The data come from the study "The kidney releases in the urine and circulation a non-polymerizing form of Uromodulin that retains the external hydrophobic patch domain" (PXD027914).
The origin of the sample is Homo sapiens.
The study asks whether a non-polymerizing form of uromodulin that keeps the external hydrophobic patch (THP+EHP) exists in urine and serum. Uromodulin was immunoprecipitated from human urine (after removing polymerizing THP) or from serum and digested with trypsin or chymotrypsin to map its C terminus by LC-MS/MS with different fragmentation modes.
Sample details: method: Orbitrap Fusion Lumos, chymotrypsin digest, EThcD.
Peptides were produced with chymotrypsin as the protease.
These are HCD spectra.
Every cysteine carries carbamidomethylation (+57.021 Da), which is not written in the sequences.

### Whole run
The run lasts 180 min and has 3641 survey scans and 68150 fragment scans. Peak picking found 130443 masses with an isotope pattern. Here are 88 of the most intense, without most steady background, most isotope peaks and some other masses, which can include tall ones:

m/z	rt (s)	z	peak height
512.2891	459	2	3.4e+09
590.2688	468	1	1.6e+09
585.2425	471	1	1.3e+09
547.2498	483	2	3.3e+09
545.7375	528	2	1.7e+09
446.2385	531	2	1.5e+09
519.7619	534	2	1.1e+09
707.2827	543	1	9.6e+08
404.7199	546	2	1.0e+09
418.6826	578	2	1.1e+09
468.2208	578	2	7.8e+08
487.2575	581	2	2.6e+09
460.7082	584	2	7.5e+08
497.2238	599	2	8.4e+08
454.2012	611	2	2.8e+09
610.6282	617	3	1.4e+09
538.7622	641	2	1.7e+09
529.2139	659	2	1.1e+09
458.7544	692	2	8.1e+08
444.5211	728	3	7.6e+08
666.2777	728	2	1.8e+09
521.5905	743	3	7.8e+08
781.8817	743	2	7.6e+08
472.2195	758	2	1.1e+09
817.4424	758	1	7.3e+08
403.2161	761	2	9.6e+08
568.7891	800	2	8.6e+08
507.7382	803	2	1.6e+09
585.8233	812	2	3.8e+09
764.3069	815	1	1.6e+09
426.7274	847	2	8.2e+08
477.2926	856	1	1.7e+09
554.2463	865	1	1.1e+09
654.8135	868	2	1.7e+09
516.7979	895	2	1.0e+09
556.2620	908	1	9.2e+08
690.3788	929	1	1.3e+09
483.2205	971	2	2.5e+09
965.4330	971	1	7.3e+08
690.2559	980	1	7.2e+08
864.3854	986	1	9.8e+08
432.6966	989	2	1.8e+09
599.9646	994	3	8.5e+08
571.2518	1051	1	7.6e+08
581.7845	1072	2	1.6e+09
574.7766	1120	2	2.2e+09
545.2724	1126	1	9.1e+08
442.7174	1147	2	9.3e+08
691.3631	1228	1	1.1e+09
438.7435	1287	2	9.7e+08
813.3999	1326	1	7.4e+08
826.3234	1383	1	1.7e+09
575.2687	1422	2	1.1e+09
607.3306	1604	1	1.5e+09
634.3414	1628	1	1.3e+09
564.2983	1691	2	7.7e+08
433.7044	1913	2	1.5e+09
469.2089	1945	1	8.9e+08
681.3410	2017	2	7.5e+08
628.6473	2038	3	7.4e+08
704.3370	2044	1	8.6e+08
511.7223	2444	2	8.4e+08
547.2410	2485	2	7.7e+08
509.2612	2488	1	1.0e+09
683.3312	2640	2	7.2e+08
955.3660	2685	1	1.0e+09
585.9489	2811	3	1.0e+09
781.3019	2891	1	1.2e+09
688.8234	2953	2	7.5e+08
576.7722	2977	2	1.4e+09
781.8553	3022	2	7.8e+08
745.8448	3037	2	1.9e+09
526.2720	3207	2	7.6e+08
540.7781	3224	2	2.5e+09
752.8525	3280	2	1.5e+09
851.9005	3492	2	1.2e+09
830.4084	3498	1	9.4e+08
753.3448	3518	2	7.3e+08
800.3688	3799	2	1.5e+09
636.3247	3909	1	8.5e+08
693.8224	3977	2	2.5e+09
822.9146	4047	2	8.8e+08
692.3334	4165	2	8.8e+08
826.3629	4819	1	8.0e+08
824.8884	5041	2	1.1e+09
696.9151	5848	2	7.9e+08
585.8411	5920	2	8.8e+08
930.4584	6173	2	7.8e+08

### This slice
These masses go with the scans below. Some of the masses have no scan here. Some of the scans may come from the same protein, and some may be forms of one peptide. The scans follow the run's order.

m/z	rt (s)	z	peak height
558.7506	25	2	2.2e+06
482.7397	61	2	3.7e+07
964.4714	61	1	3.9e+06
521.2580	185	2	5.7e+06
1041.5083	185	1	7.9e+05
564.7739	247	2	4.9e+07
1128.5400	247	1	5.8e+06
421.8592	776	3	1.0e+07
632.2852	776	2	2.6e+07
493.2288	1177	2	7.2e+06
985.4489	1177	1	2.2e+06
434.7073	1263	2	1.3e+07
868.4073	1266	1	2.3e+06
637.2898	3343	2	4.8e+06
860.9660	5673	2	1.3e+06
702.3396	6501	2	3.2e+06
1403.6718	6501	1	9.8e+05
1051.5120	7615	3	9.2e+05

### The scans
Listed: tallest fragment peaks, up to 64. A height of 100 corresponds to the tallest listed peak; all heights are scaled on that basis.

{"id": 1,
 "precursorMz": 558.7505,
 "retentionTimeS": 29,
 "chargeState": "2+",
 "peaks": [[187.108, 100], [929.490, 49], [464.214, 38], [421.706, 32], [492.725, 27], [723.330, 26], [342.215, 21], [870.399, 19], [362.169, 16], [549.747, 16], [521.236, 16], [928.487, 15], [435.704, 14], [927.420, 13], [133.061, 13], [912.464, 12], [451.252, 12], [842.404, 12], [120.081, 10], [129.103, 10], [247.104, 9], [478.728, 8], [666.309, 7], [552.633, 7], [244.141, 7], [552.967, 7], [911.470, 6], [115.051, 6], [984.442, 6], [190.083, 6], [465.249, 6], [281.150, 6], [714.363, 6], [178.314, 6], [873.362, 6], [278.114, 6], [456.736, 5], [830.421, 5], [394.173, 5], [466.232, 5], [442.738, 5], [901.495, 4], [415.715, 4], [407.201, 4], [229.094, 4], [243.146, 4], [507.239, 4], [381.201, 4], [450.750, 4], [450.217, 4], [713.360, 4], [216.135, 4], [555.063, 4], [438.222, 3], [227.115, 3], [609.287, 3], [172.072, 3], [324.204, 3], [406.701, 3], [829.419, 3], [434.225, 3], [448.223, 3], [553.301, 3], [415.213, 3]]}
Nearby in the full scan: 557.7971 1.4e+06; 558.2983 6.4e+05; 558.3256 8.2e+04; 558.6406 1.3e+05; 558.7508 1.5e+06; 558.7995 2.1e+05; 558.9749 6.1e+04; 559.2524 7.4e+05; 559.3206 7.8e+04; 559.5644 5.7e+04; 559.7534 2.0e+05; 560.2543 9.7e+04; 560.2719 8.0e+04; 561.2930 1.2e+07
Interpretation: SRHGGGGGGFGGGG - 99%
Ion assignments: b11++ = 464.21, b12++ = 492.73, b9 = 723.33, b10 = 870.40, b9++ = 362.17, p-H2O++ = 549.75, b13++ = 521.24, b10++ = 435.70, b11 = 927.42, y2 = 133.06, a10 = 842.40, imm F = 120.08, y4 = 247.10, b8 = 666.31, b2 = 244.14, y2-H2O = 115.05, b12 = 984.44, y3 = 190.08, y12 = 873.36, y5 = 394.17, y4-H2O = 229.09, b3 = 381.20, b4 = 438.22, b2-NH3 = 227.12, b7 = 609.29, y3-H2O = 172.07

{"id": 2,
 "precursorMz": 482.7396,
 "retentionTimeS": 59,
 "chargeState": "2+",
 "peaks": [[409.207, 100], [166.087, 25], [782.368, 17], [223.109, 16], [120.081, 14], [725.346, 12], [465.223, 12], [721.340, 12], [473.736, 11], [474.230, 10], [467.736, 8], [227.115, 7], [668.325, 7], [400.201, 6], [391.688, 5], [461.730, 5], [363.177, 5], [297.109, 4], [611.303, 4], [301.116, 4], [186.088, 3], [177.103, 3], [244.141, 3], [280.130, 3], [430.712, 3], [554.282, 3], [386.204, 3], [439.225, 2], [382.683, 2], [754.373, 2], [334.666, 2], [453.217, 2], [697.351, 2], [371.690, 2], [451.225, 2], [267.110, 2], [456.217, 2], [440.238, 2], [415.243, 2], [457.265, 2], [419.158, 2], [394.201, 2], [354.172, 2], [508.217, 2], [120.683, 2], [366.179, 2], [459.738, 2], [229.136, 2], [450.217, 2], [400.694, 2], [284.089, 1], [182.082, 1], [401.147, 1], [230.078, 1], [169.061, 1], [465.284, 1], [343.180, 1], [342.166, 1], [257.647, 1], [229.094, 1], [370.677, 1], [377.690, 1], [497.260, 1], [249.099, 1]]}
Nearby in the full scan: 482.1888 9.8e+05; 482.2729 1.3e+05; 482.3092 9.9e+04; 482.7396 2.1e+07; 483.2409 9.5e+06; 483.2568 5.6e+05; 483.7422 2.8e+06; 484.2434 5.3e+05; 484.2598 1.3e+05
Interpretation: SRGRGGGGGGF - 99%
Ion assignments: y1 = 166.09, b10-NH3 = 782.37, y2 = 223.11, imm F = 120.08, b9-NH3 = 725.35, y9 = 721.34, p-H2O++ = 473.74, p-NH3++ = 474.23, b2-NH3 = 227.12, b8-NH3 = 668.33, b10++ = 400.20, b10-NH3++ = 391.69, b9-NH3++ = 363.18, b7-NH3 = 611.30, b2 = 244.14, y3 = 280.13, y10-NH3++ = 430.71, b6-NH3 = 554.28, y10++ = 439.23, b8-NH3++ = 334.67, b9++ = 371.69, b4-NH3 = 440.24, b4 = 457.27, y7 = 508.22, b8++ = 343.18, b5++ = 257.65, internal GGGG = 229.09, b5-NH3 = 497.26

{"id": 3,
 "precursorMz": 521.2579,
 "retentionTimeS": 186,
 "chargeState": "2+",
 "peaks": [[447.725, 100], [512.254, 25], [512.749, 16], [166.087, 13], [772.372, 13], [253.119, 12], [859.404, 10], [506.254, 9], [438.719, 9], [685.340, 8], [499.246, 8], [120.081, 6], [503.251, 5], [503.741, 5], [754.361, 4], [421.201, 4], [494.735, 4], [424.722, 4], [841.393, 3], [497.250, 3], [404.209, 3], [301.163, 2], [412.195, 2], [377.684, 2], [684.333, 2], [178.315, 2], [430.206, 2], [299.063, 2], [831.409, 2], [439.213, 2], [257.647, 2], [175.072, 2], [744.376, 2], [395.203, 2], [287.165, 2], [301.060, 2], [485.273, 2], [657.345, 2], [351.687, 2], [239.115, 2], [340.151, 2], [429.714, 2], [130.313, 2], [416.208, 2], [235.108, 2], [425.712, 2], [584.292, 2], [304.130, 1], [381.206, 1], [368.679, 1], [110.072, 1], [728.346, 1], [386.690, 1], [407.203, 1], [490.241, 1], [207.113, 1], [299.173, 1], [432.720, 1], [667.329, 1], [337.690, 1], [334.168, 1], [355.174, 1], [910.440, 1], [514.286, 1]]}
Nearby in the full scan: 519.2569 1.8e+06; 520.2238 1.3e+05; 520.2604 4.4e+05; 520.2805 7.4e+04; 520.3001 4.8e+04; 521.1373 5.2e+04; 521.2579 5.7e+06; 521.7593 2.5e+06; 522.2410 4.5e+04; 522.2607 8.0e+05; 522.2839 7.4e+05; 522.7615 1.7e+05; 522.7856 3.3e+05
Interpretation: GGSRRSTSSF - 99%
Ion assignments: p-H2O++ = 512.25, p-NH3++ = 512.75, y1 = 166.09, b8-NH3 = 772.37, y2 = 253.12, b9-NH3 = 859.40, b9++ = 438.72, b7-NH3 = 685.34, imm F = 120.08, b6++ = 301.16, y6 = 684.33, b9-NH3++ = 430.21, b5++ = 257.65, internal SS = 175.07, b8++ = 395.20, b7++ = 351.69, y3 = 340.15, b9-H2O++ = 429.71, y2-H2O = 235.11, b6-NH3 = 584.29, b8-NH3++ = 386.69, y8-NH3 = 910.44, b5 = 514.29

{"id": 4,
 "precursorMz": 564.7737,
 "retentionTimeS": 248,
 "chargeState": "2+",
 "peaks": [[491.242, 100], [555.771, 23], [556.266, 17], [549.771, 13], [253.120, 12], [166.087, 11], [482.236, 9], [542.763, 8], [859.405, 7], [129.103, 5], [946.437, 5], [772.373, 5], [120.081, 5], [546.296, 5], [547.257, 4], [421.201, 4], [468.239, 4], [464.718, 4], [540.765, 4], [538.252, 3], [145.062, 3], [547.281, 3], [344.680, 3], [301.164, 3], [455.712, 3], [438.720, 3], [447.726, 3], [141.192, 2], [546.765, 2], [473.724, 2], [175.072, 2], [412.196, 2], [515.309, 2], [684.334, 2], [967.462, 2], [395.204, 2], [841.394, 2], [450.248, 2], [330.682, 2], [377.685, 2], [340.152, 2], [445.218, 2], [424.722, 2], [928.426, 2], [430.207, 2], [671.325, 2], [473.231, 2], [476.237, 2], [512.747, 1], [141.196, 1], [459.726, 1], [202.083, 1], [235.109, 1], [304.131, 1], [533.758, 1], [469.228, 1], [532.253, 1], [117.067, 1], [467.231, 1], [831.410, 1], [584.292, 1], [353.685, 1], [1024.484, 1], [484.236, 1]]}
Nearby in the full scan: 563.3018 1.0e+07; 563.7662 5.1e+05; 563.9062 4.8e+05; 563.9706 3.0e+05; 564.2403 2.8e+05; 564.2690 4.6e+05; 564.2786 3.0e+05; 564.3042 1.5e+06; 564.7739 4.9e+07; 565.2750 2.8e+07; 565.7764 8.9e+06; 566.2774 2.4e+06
Compared with scan 3, the neutral mass is about 87.03 Da heavier. The peaks in common include that scan's y1, y2, y3 and y6. Moved by the same mass, divided by the ion's charge: that scan's b5++ to 301.16 (b6++ here), b6++ to 344.68 (b7++ here), b7++ to 395.20 (b8++ here), b8++ to 438.72 (b9++ here), b9++ to 482.24 (b10++ here).
Interpretation: SGGSRRSTSSF - 99%
Ion assignments: p-H2O++ = 555.77, p-NH3++ = 556.27, y2 = 253.12, y1 = 166.09, b10++ = 482.24, b9-NH3 = 859.41, b10-NH3 = 946.44, b8-NH3 = 772.37, imm F = 120.08, b2 = 145.06, b7++ = 344.68, b6++ = 301.16, b9++ = 438.72, b10-NH3++ = 473.72, internal SS = 175.07, y6 = 684.33, y9-NH3 = 967.46, b8++ = 395.20, y3 = 340.15, b5 = 445.22, b9-NH3++ = 430.21, b7-NH3 = 671.33, b10-H2O++ = 473.23, y10-NH3++ = 512.75, b3 = 202.08, y2-H2O = 235.11, a2 = 117.07, b6-NH3 = 584.29, y10-NH3 = 1024.48, y9-NH3++ = 484.24

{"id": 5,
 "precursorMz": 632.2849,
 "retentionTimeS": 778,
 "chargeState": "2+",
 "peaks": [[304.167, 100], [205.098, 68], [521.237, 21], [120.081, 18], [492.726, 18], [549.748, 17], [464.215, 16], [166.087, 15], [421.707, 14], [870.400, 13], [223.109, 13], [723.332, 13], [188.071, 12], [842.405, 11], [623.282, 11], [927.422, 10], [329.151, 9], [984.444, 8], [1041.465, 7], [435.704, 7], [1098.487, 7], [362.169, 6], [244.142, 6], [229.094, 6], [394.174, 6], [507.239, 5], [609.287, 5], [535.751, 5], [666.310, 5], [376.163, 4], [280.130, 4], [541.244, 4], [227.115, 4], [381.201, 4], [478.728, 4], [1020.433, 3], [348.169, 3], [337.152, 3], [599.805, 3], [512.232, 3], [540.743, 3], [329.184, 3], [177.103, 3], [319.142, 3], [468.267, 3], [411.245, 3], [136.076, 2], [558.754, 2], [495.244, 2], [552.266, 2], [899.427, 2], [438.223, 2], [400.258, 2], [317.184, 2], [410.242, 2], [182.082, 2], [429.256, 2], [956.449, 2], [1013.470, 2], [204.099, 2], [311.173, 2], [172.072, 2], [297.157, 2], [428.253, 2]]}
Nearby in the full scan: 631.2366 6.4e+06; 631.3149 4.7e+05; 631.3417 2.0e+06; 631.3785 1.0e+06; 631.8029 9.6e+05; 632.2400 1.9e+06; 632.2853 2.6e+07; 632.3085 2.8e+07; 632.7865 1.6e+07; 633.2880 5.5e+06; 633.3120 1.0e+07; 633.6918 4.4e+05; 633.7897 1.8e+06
Against scan 1, the neutral mass is about 147.07 Da heavier. Recurring here: scan 1's b9++, b10, b10++, b11, b11++, b12, b12++ and b13++. Moved by the same mass: that scan's y2 to 280.13 (y3 here), y3 to 337.15 (y4 here), y4 to 394.17 (y5 here), y5 to 541.24 (y6 here), y12 to 1020.43 (y13 here).
Interpretation: SRHGGGGGGFGGGGF - 99%
Ion assignments: y2-H2O = 205.10, b13++ = 521.24, imm F = 120.08, b12++ = 492.73, b14++ = 549.75, b11++ = 464.22, y1 = 166.09, b10 = 870.40, y2 = 223.11, b9 = 723.33, a10 = 842.41, p-H2O++ = 623.28, b11 = 927.42, b12 = 984.44, b13 = 1041.47, b10++ = 435.70, b14 = 1098.49, b9++ = 362.17, b2 = 244.14, internal GGGG = 229.09, y5 = 394.17, b7 = 609.29, b8 = 666.31, y3 = 280.13, y6 = 541.24, b2-NH3 = 227.12, b3 = 381.20, y13 = 1020.43, y4 = 337.15, b13-H2O++ = 512.23, b14-H2O++ = 540.74, y4-H2O = 319.14, b5 = 495.24, b6 = 552.27, a11 = 899.43, b4 = 438.22, a12 = 956.45, a13 = 1013.47, internal GGG = 172.07

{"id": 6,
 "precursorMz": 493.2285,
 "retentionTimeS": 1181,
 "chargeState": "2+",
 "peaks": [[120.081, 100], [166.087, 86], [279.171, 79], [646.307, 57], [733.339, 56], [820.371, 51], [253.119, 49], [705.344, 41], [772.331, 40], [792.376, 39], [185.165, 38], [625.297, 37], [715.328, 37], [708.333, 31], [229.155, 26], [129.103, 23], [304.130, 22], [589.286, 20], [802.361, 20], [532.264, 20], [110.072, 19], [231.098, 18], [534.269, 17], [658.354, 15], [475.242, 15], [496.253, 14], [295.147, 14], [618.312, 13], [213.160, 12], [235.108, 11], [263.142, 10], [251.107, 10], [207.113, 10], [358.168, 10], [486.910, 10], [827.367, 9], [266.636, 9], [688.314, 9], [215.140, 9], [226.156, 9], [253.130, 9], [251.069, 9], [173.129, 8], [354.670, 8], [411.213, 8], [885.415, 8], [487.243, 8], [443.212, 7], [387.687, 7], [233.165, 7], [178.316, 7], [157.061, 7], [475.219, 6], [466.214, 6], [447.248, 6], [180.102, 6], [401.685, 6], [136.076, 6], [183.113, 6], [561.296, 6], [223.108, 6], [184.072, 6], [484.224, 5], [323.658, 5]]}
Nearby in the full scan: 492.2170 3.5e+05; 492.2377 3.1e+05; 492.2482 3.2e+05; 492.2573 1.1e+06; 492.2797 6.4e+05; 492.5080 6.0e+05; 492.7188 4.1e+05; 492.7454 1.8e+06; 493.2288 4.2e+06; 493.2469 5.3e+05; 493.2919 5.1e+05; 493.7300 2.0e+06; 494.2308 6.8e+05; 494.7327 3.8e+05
Interpretation: RGGGFGGGSSF - 99%
Ion assignments: imm F = 120.08, y1 = 166.09, b8 = 646.31, b9 = 733.34, b10 = 820.37, y2 = 253.12, a9 = 705.34, y9 = 772.33, a10 = 792.38, b9-H2O = 715.33, b7 = 589.29, b10-H2O = 802.36, b6 = 532.26, b5 = 475.24, b7++ = 295.15, a8 = 618.31, y2-H2O = 235.11, b9-H2O++ = 358.17, b6++ = 266.64, a5 = 447.25, b10-H2O++ = 401.69, p-H2O++ = 484.22, b8++ = 323.66

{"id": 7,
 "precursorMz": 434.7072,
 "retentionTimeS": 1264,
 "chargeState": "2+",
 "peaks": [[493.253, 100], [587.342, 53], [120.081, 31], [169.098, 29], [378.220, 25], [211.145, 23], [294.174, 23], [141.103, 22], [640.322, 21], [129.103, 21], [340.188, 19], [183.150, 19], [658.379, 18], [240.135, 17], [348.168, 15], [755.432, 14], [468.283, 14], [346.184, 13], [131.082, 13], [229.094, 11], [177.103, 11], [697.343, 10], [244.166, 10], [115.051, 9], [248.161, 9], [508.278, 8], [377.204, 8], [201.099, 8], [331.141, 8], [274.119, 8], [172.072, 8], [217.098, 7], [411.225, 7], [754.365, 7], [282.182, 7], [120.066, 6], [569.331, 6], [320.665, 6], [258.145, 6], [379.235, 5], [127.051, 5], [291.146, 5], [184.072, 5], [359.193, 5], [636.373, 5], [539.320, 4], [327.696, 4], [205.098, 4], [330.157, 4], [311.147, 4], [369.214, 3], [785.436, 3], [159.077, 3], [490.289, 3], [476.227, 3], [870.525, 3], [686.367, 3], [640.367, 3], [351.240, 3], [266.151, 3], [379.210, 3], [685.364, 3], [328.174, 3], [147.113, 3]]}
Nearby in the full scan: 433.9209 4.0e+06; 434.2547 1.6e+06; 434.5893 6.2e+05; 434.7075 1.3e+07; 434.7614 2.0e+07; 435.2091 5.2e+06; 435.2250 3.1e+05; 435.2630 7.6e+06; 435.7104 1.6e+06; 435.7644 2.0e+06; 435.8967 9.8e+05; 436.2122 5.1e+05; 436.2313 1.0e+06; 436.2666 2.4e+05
Interpretation: GGGGFGGGRF - 90%
Ion assignments: y5 = 493.25, imm F = 120.08, y6 = 640.32, b4 = 229.09, y7 = 697.34, b2 = 115.05, a4 = 201.10, b3 = 172.07, y8 = 754.37, y6++ = 320.67, y5-NH3 = 476.23, y3 = 379.21, internal GGGR = 328.17

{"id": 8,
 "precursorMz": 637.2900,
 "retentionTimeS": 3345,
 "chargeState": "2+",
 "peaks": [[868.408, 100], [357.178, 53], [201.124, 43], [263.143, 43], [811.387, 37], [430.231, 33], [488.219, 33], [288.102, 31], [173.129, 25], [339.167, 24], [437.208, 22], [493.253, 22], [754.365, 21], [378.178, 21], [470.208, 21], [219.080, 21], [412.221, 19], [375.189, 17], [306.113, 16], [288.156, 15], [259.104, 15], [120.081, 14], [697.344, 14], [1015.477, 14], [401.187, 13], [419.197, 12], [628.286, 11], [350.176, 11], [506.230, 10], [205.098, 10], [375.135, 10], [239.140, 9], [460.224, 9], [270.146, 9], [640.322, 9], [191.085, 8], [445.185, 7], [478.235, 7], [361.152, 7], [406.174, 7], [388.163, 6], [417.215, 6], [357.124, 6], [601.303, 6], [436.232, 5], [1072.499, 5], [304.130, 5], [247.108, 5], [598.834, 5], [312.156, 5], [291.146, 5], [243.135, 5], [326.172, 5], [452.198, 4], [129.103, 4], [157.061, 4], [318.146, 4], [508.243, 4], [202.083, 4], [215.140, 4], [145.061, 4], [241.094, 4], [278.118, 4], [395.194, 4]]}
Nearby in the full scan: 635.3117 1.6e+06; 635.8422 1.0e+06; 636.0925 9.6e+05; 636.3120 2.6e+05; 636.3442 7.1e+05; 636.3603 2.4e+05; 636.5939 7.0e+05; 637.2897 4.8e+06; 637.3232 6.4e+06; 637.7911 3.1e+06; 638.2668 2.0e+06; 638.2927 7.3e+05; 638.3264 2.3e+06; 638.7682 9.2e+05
Relative to scan 7, the neutral mass is about 405.17 Da heavier. Shared peaks include scan 7's y5, y6, y7 and y8.
Interpretation: SGGGFGGGGFGGGRF - 99%
Ion assignments: y10 = 868.41, y9 = 811.39, y5 = 493.25, y8 = 754.37, a5 = 378.18, b4 = 259.10, imm F = 120.08, y7 = 697.34, y11 = 1015.48, p-H2O++ = 628.29, y6 = 640.32, b6-H2O = 445.19, b5 = 406.17, b5-H2O = 388.16, y4 = 436.23, y12 = 1072.50, y11++ = 508.24, b3 = 202.08, b2 = 145.06, b4-H2O = 241.09

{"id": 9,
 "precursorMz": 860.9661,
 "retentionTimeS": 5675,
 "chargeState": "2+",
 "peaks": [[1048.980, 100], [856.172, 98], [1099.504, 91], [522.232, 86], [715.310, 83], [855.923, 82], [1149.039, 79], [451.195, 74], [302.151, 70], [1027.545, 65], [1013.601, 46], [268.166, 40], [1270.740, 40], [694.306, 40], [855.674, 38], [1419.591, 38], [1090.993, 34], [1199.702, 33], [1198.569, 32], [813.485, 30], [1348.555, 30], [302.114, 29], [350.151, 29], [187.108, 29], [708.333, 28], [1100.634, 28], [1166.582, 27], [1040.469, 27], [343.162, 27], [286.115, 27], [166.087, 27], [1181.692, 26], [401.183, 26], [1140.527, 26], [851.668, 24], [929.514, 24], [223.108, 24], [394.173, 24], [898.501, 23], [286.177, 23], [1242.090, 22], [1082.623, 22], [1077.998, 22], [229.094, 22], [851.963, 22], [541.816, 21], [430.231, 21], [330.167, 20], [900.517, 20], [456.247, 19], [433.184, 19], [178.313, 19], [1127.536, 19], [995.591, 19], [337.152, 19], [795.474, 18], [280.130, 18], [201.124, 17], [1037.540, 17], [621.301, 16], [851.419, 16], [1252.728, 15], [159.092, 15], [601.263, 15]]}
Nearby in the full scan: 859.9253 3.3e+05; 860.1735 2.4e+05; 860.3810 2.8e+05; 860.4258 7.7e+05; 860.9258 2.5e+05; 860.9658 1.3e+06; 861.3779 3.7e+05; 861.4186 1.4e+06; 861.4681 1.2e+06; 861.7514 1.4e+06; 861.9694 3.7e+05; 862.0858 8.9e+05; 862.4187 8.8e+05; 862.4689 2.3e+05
Interpretation: VGLGGTKSISISVAGGGGGF - 99%
Ion assignments: y7 = 522.23, y6 = 451.20, b11 = 1013.60, b14 = 1270.74, b13 = 1199.70, b9 = 813.49, y9 = 708.33, b12 = 1100.63, y1 = 166.09, b13-H2O = 1181.69, y2 = 223.11, y5 = 394.17, b12-H2O = 1082.62, internal GGGG = 229.09, p-H2O++ = 851.96, b12-H2O++ = 541.82, b10 = 900.52, b11-H2O = 995.59, y4 = 337.15, b9-H2O = 795.47, y3 = 280.13, y8 = 621.30, b14-H2O = 1252.73

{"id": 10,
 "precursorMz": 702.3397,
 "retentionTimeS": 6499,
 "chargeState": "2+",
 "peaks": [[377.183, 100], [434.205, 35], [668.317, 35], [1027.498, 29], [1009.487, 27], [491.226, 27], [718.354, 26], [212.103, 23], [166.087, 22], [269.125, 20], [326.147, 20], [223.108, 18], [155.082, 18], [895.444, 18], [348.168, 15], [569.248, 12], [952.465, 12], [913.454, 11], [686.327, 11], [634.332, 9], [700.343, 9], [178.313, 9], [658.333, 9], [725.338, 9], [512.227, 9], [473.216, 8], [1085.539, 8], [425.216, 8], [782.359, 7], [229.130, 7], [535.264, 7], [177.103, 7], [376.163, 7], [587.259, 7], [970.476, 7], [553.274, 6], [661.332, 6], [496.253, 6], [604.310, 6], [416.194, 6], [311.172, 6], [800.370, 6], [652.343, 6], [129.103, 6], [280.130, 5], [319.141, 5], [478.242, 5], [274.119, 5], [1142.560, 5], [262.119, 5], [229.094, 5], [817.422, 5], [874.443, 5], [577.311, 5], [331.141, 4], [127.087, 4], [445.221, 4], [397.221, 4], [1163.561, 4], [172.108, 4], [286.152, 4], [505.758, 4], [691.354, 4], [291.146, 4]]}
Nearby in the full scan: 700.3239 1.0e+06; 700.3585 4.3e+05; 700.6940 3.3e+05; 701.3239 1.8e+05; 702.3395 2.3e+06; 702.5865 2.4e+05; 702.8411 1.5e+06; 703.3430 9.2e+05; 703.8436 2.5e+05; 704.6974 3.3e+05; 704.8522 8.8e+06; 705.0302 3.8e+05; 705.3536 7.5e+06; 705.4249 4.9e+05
Interpretation: GGFGGPGGVGGLGGPGGF - 99%
Ion assignments: y4 = 377.18, y5 = 434.21, b9-H2O = 668.32, b14 = 1027.50, b14-H2O = 1009.49, y6 = 491.23, y9 = 718.35, internal GGP = 212.10, y1 = 166.09, internal GGPG = 269.13, y2 = 223.11, internal GP = 155.08, b12-H2O = 895.44, a5 = 348.17, b8-H2O = 569.25, b13-H2O = 952.47, b12 = 913.45, b9 = 686.33, a9 = 658.33, b10-H2O = 725.34, b7-H2O = 512.23, b6 = 473.22, y14 = 1085.54, internal PGGVGG = 425.22, b11-H2O = 782.36, b5 = 376.16, b8 = 587.26, b13 = 970.48, y8 = 661.33, y7 = 604.31, internal PGGV = 311.17, b11 = 800.37, y3 = 280.13, b4 = 319.14, y15 = 1142.56, b3 = 262.12, y10 = 817.42, y11 = 874.44, internal GP-CO = 127.09, a6 = 445.22, b16-H2O = 1163.56, a4 = 291.15

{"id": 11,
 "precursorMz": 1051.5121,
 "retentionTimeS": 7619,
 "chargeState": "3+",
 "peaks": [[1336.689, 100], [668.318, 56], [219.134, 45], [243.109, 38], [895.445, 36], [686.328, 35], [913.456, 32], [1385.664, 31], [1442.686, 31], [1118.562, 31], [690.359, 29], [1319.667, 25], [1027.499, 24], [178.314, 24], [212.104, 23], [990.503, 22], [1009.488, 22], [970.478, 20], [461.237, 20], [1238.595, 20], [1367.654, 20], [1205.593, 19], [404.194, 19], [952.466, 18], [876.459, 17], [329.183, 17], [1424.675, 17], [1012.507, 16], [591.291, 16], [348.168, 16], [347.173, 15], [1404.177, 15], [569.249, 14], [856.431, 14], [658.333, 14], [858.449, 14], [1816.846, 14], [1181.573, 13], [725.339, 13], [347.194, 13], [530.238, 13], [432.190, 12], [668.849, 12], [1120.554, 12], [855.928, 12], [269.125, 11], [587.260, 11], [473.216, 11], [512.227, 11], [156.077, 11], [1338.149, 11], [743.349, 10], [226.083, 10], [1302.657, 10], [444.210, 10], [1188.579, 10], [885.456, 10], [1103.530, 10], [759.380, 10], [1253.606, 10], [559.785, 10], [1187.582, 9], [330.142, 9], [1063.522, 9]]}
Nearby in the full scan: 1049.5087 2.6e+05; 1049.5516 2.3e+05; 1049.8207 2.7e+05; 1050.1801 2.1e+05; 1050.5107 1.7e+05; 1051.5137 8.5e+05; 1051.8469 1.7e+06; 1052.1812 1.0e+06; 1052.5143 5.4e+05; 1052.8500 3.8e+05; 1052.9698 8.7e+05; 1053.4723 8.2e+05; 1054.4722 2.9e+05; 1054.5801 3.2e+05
Compared with scan 10, the neutral mass is about 1748.85 Da heavier. Recurring here: that scan's b6, b8, b9, b12, b13 and b14.
Interpretation: GGFGGPGGVGGLGGPGGFGPGGYPGGIHEVSVNQSL - 99%
Ion assignments: y13 = 1336.69, b9-H2O = 668.32, y2 = 219.13, internal NQ = 243.11, b12-H2O = 895.45, b9 = 686.33, b12 = 913.46, b18 = 1385.66, b19 = 1442.69, y13-NH3 = 1319.67, b14 = 1027.50, internal GGP = 212.10, b14-H2O = 1009.49, b13 = 970.48, y4 = 461.24, b17 = 1238.60, b18-H2O = 1367.65, y26++ = 1205.59, b13-H2O = 952.47, y3-H2O = 329.18, b19-H2O = 1424.68, y9 = 1012.51, internal PGGIHE = 591.29, b8-H2O = 569.25, y17++ isotope = 856.43, a9 = 658.33, b23 = 1816.85, b16 = 1181.57, b10-H2O = 725.34, y3 = 347.19, b7 = 530.24, y13++ = 668.85, y24++ = 1120.55, y17++ = 855.93, internal GGPG = 269.13, b8 = 587.26, b6 = 473.22, b7-H2O = 512.23, b10 = 743.35, y4-NH3 = 444.21, a12 = 885.46, b30++ = 1253.61, internal NQS = 330.14, y22++ = 1063.52

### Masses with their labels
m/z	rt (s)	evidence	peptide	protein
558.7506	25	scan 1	SRHGGGGGGFGGGG	KRT2 (or a close relative), a contaminant
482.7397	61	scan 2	SRGRGGGGGGF	KRT2 (or a close relative), a contaminant
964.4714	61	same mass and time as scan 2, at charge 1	SRGRGGGGGGF	KRT2 (or a close relative), a contaminant
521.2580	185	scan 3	GGSRRSTSSF	KRT2 (or a close relative), a contaminant
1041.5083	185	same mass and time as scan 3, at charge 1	GGSRRSTSSF	KRT2 (or a close relative), a contaminant
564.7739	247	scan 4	SGGSRRSTSSF	KRT2 (or a close relative), a contaminant
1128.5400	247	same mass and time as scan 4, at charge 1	SGGSRRSTSSF	KRT2 (or a close relative), a contaminant
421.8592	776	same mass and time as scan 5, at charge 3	SRHGGGGGGFGGGGF	KRT2 (or a close relative), a contaminant
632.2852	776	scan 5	SRHGGGGGGFGGGGF	KRT2 (or a close relative), a contaminant
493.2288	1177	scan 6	RGGGFGGGSSF	KRT2 (or a close relative), a contaminant
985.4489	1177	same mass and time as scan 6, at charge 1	RGGGFGGGSSF	KRT2 (or a close relative), a contaminant
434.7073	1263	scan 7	GGGGFGGGRF	KRT2 (or a close relative), a contaminant
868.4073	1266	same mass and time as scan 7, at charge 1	GGGGFGGGRF	KRT2 (or a close relative), a contaminant
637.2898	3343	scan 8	SGGGFGGGGFGGGRF	KRT2 (or a close relative), a contaminant
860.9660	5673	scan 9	VGLGGTKSISISVAGGGGGF	KRT2 (or a close relative), a contaminant
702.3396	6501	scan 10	GGFGGPGGVGGLGGPGGF	KRT2 (or a close relative), a contaminant
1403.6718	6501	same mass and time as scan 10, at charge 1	GGFGGPGGVGGLGGPGGF	KRT2 (or a close relative), a contaminant
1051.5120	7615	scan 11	GGFGGPGGVGGLGGPGGFGPGGYPGGIHEVSVNQSL	KRT2 (or a close relative), a contaminant

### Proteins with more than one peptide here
- Scans 1, 2, 3, 4, 5, 6, 7, 8, 9, 10 and 11: 11 peptides of Keratin, type II cytoskeletal 2 epidermal (KRT2, P35908), a common contaminant. These scans cover residues 9-19, 30-40, 44-58, 64-83, 92-102 and 109-159 of its 639 residues.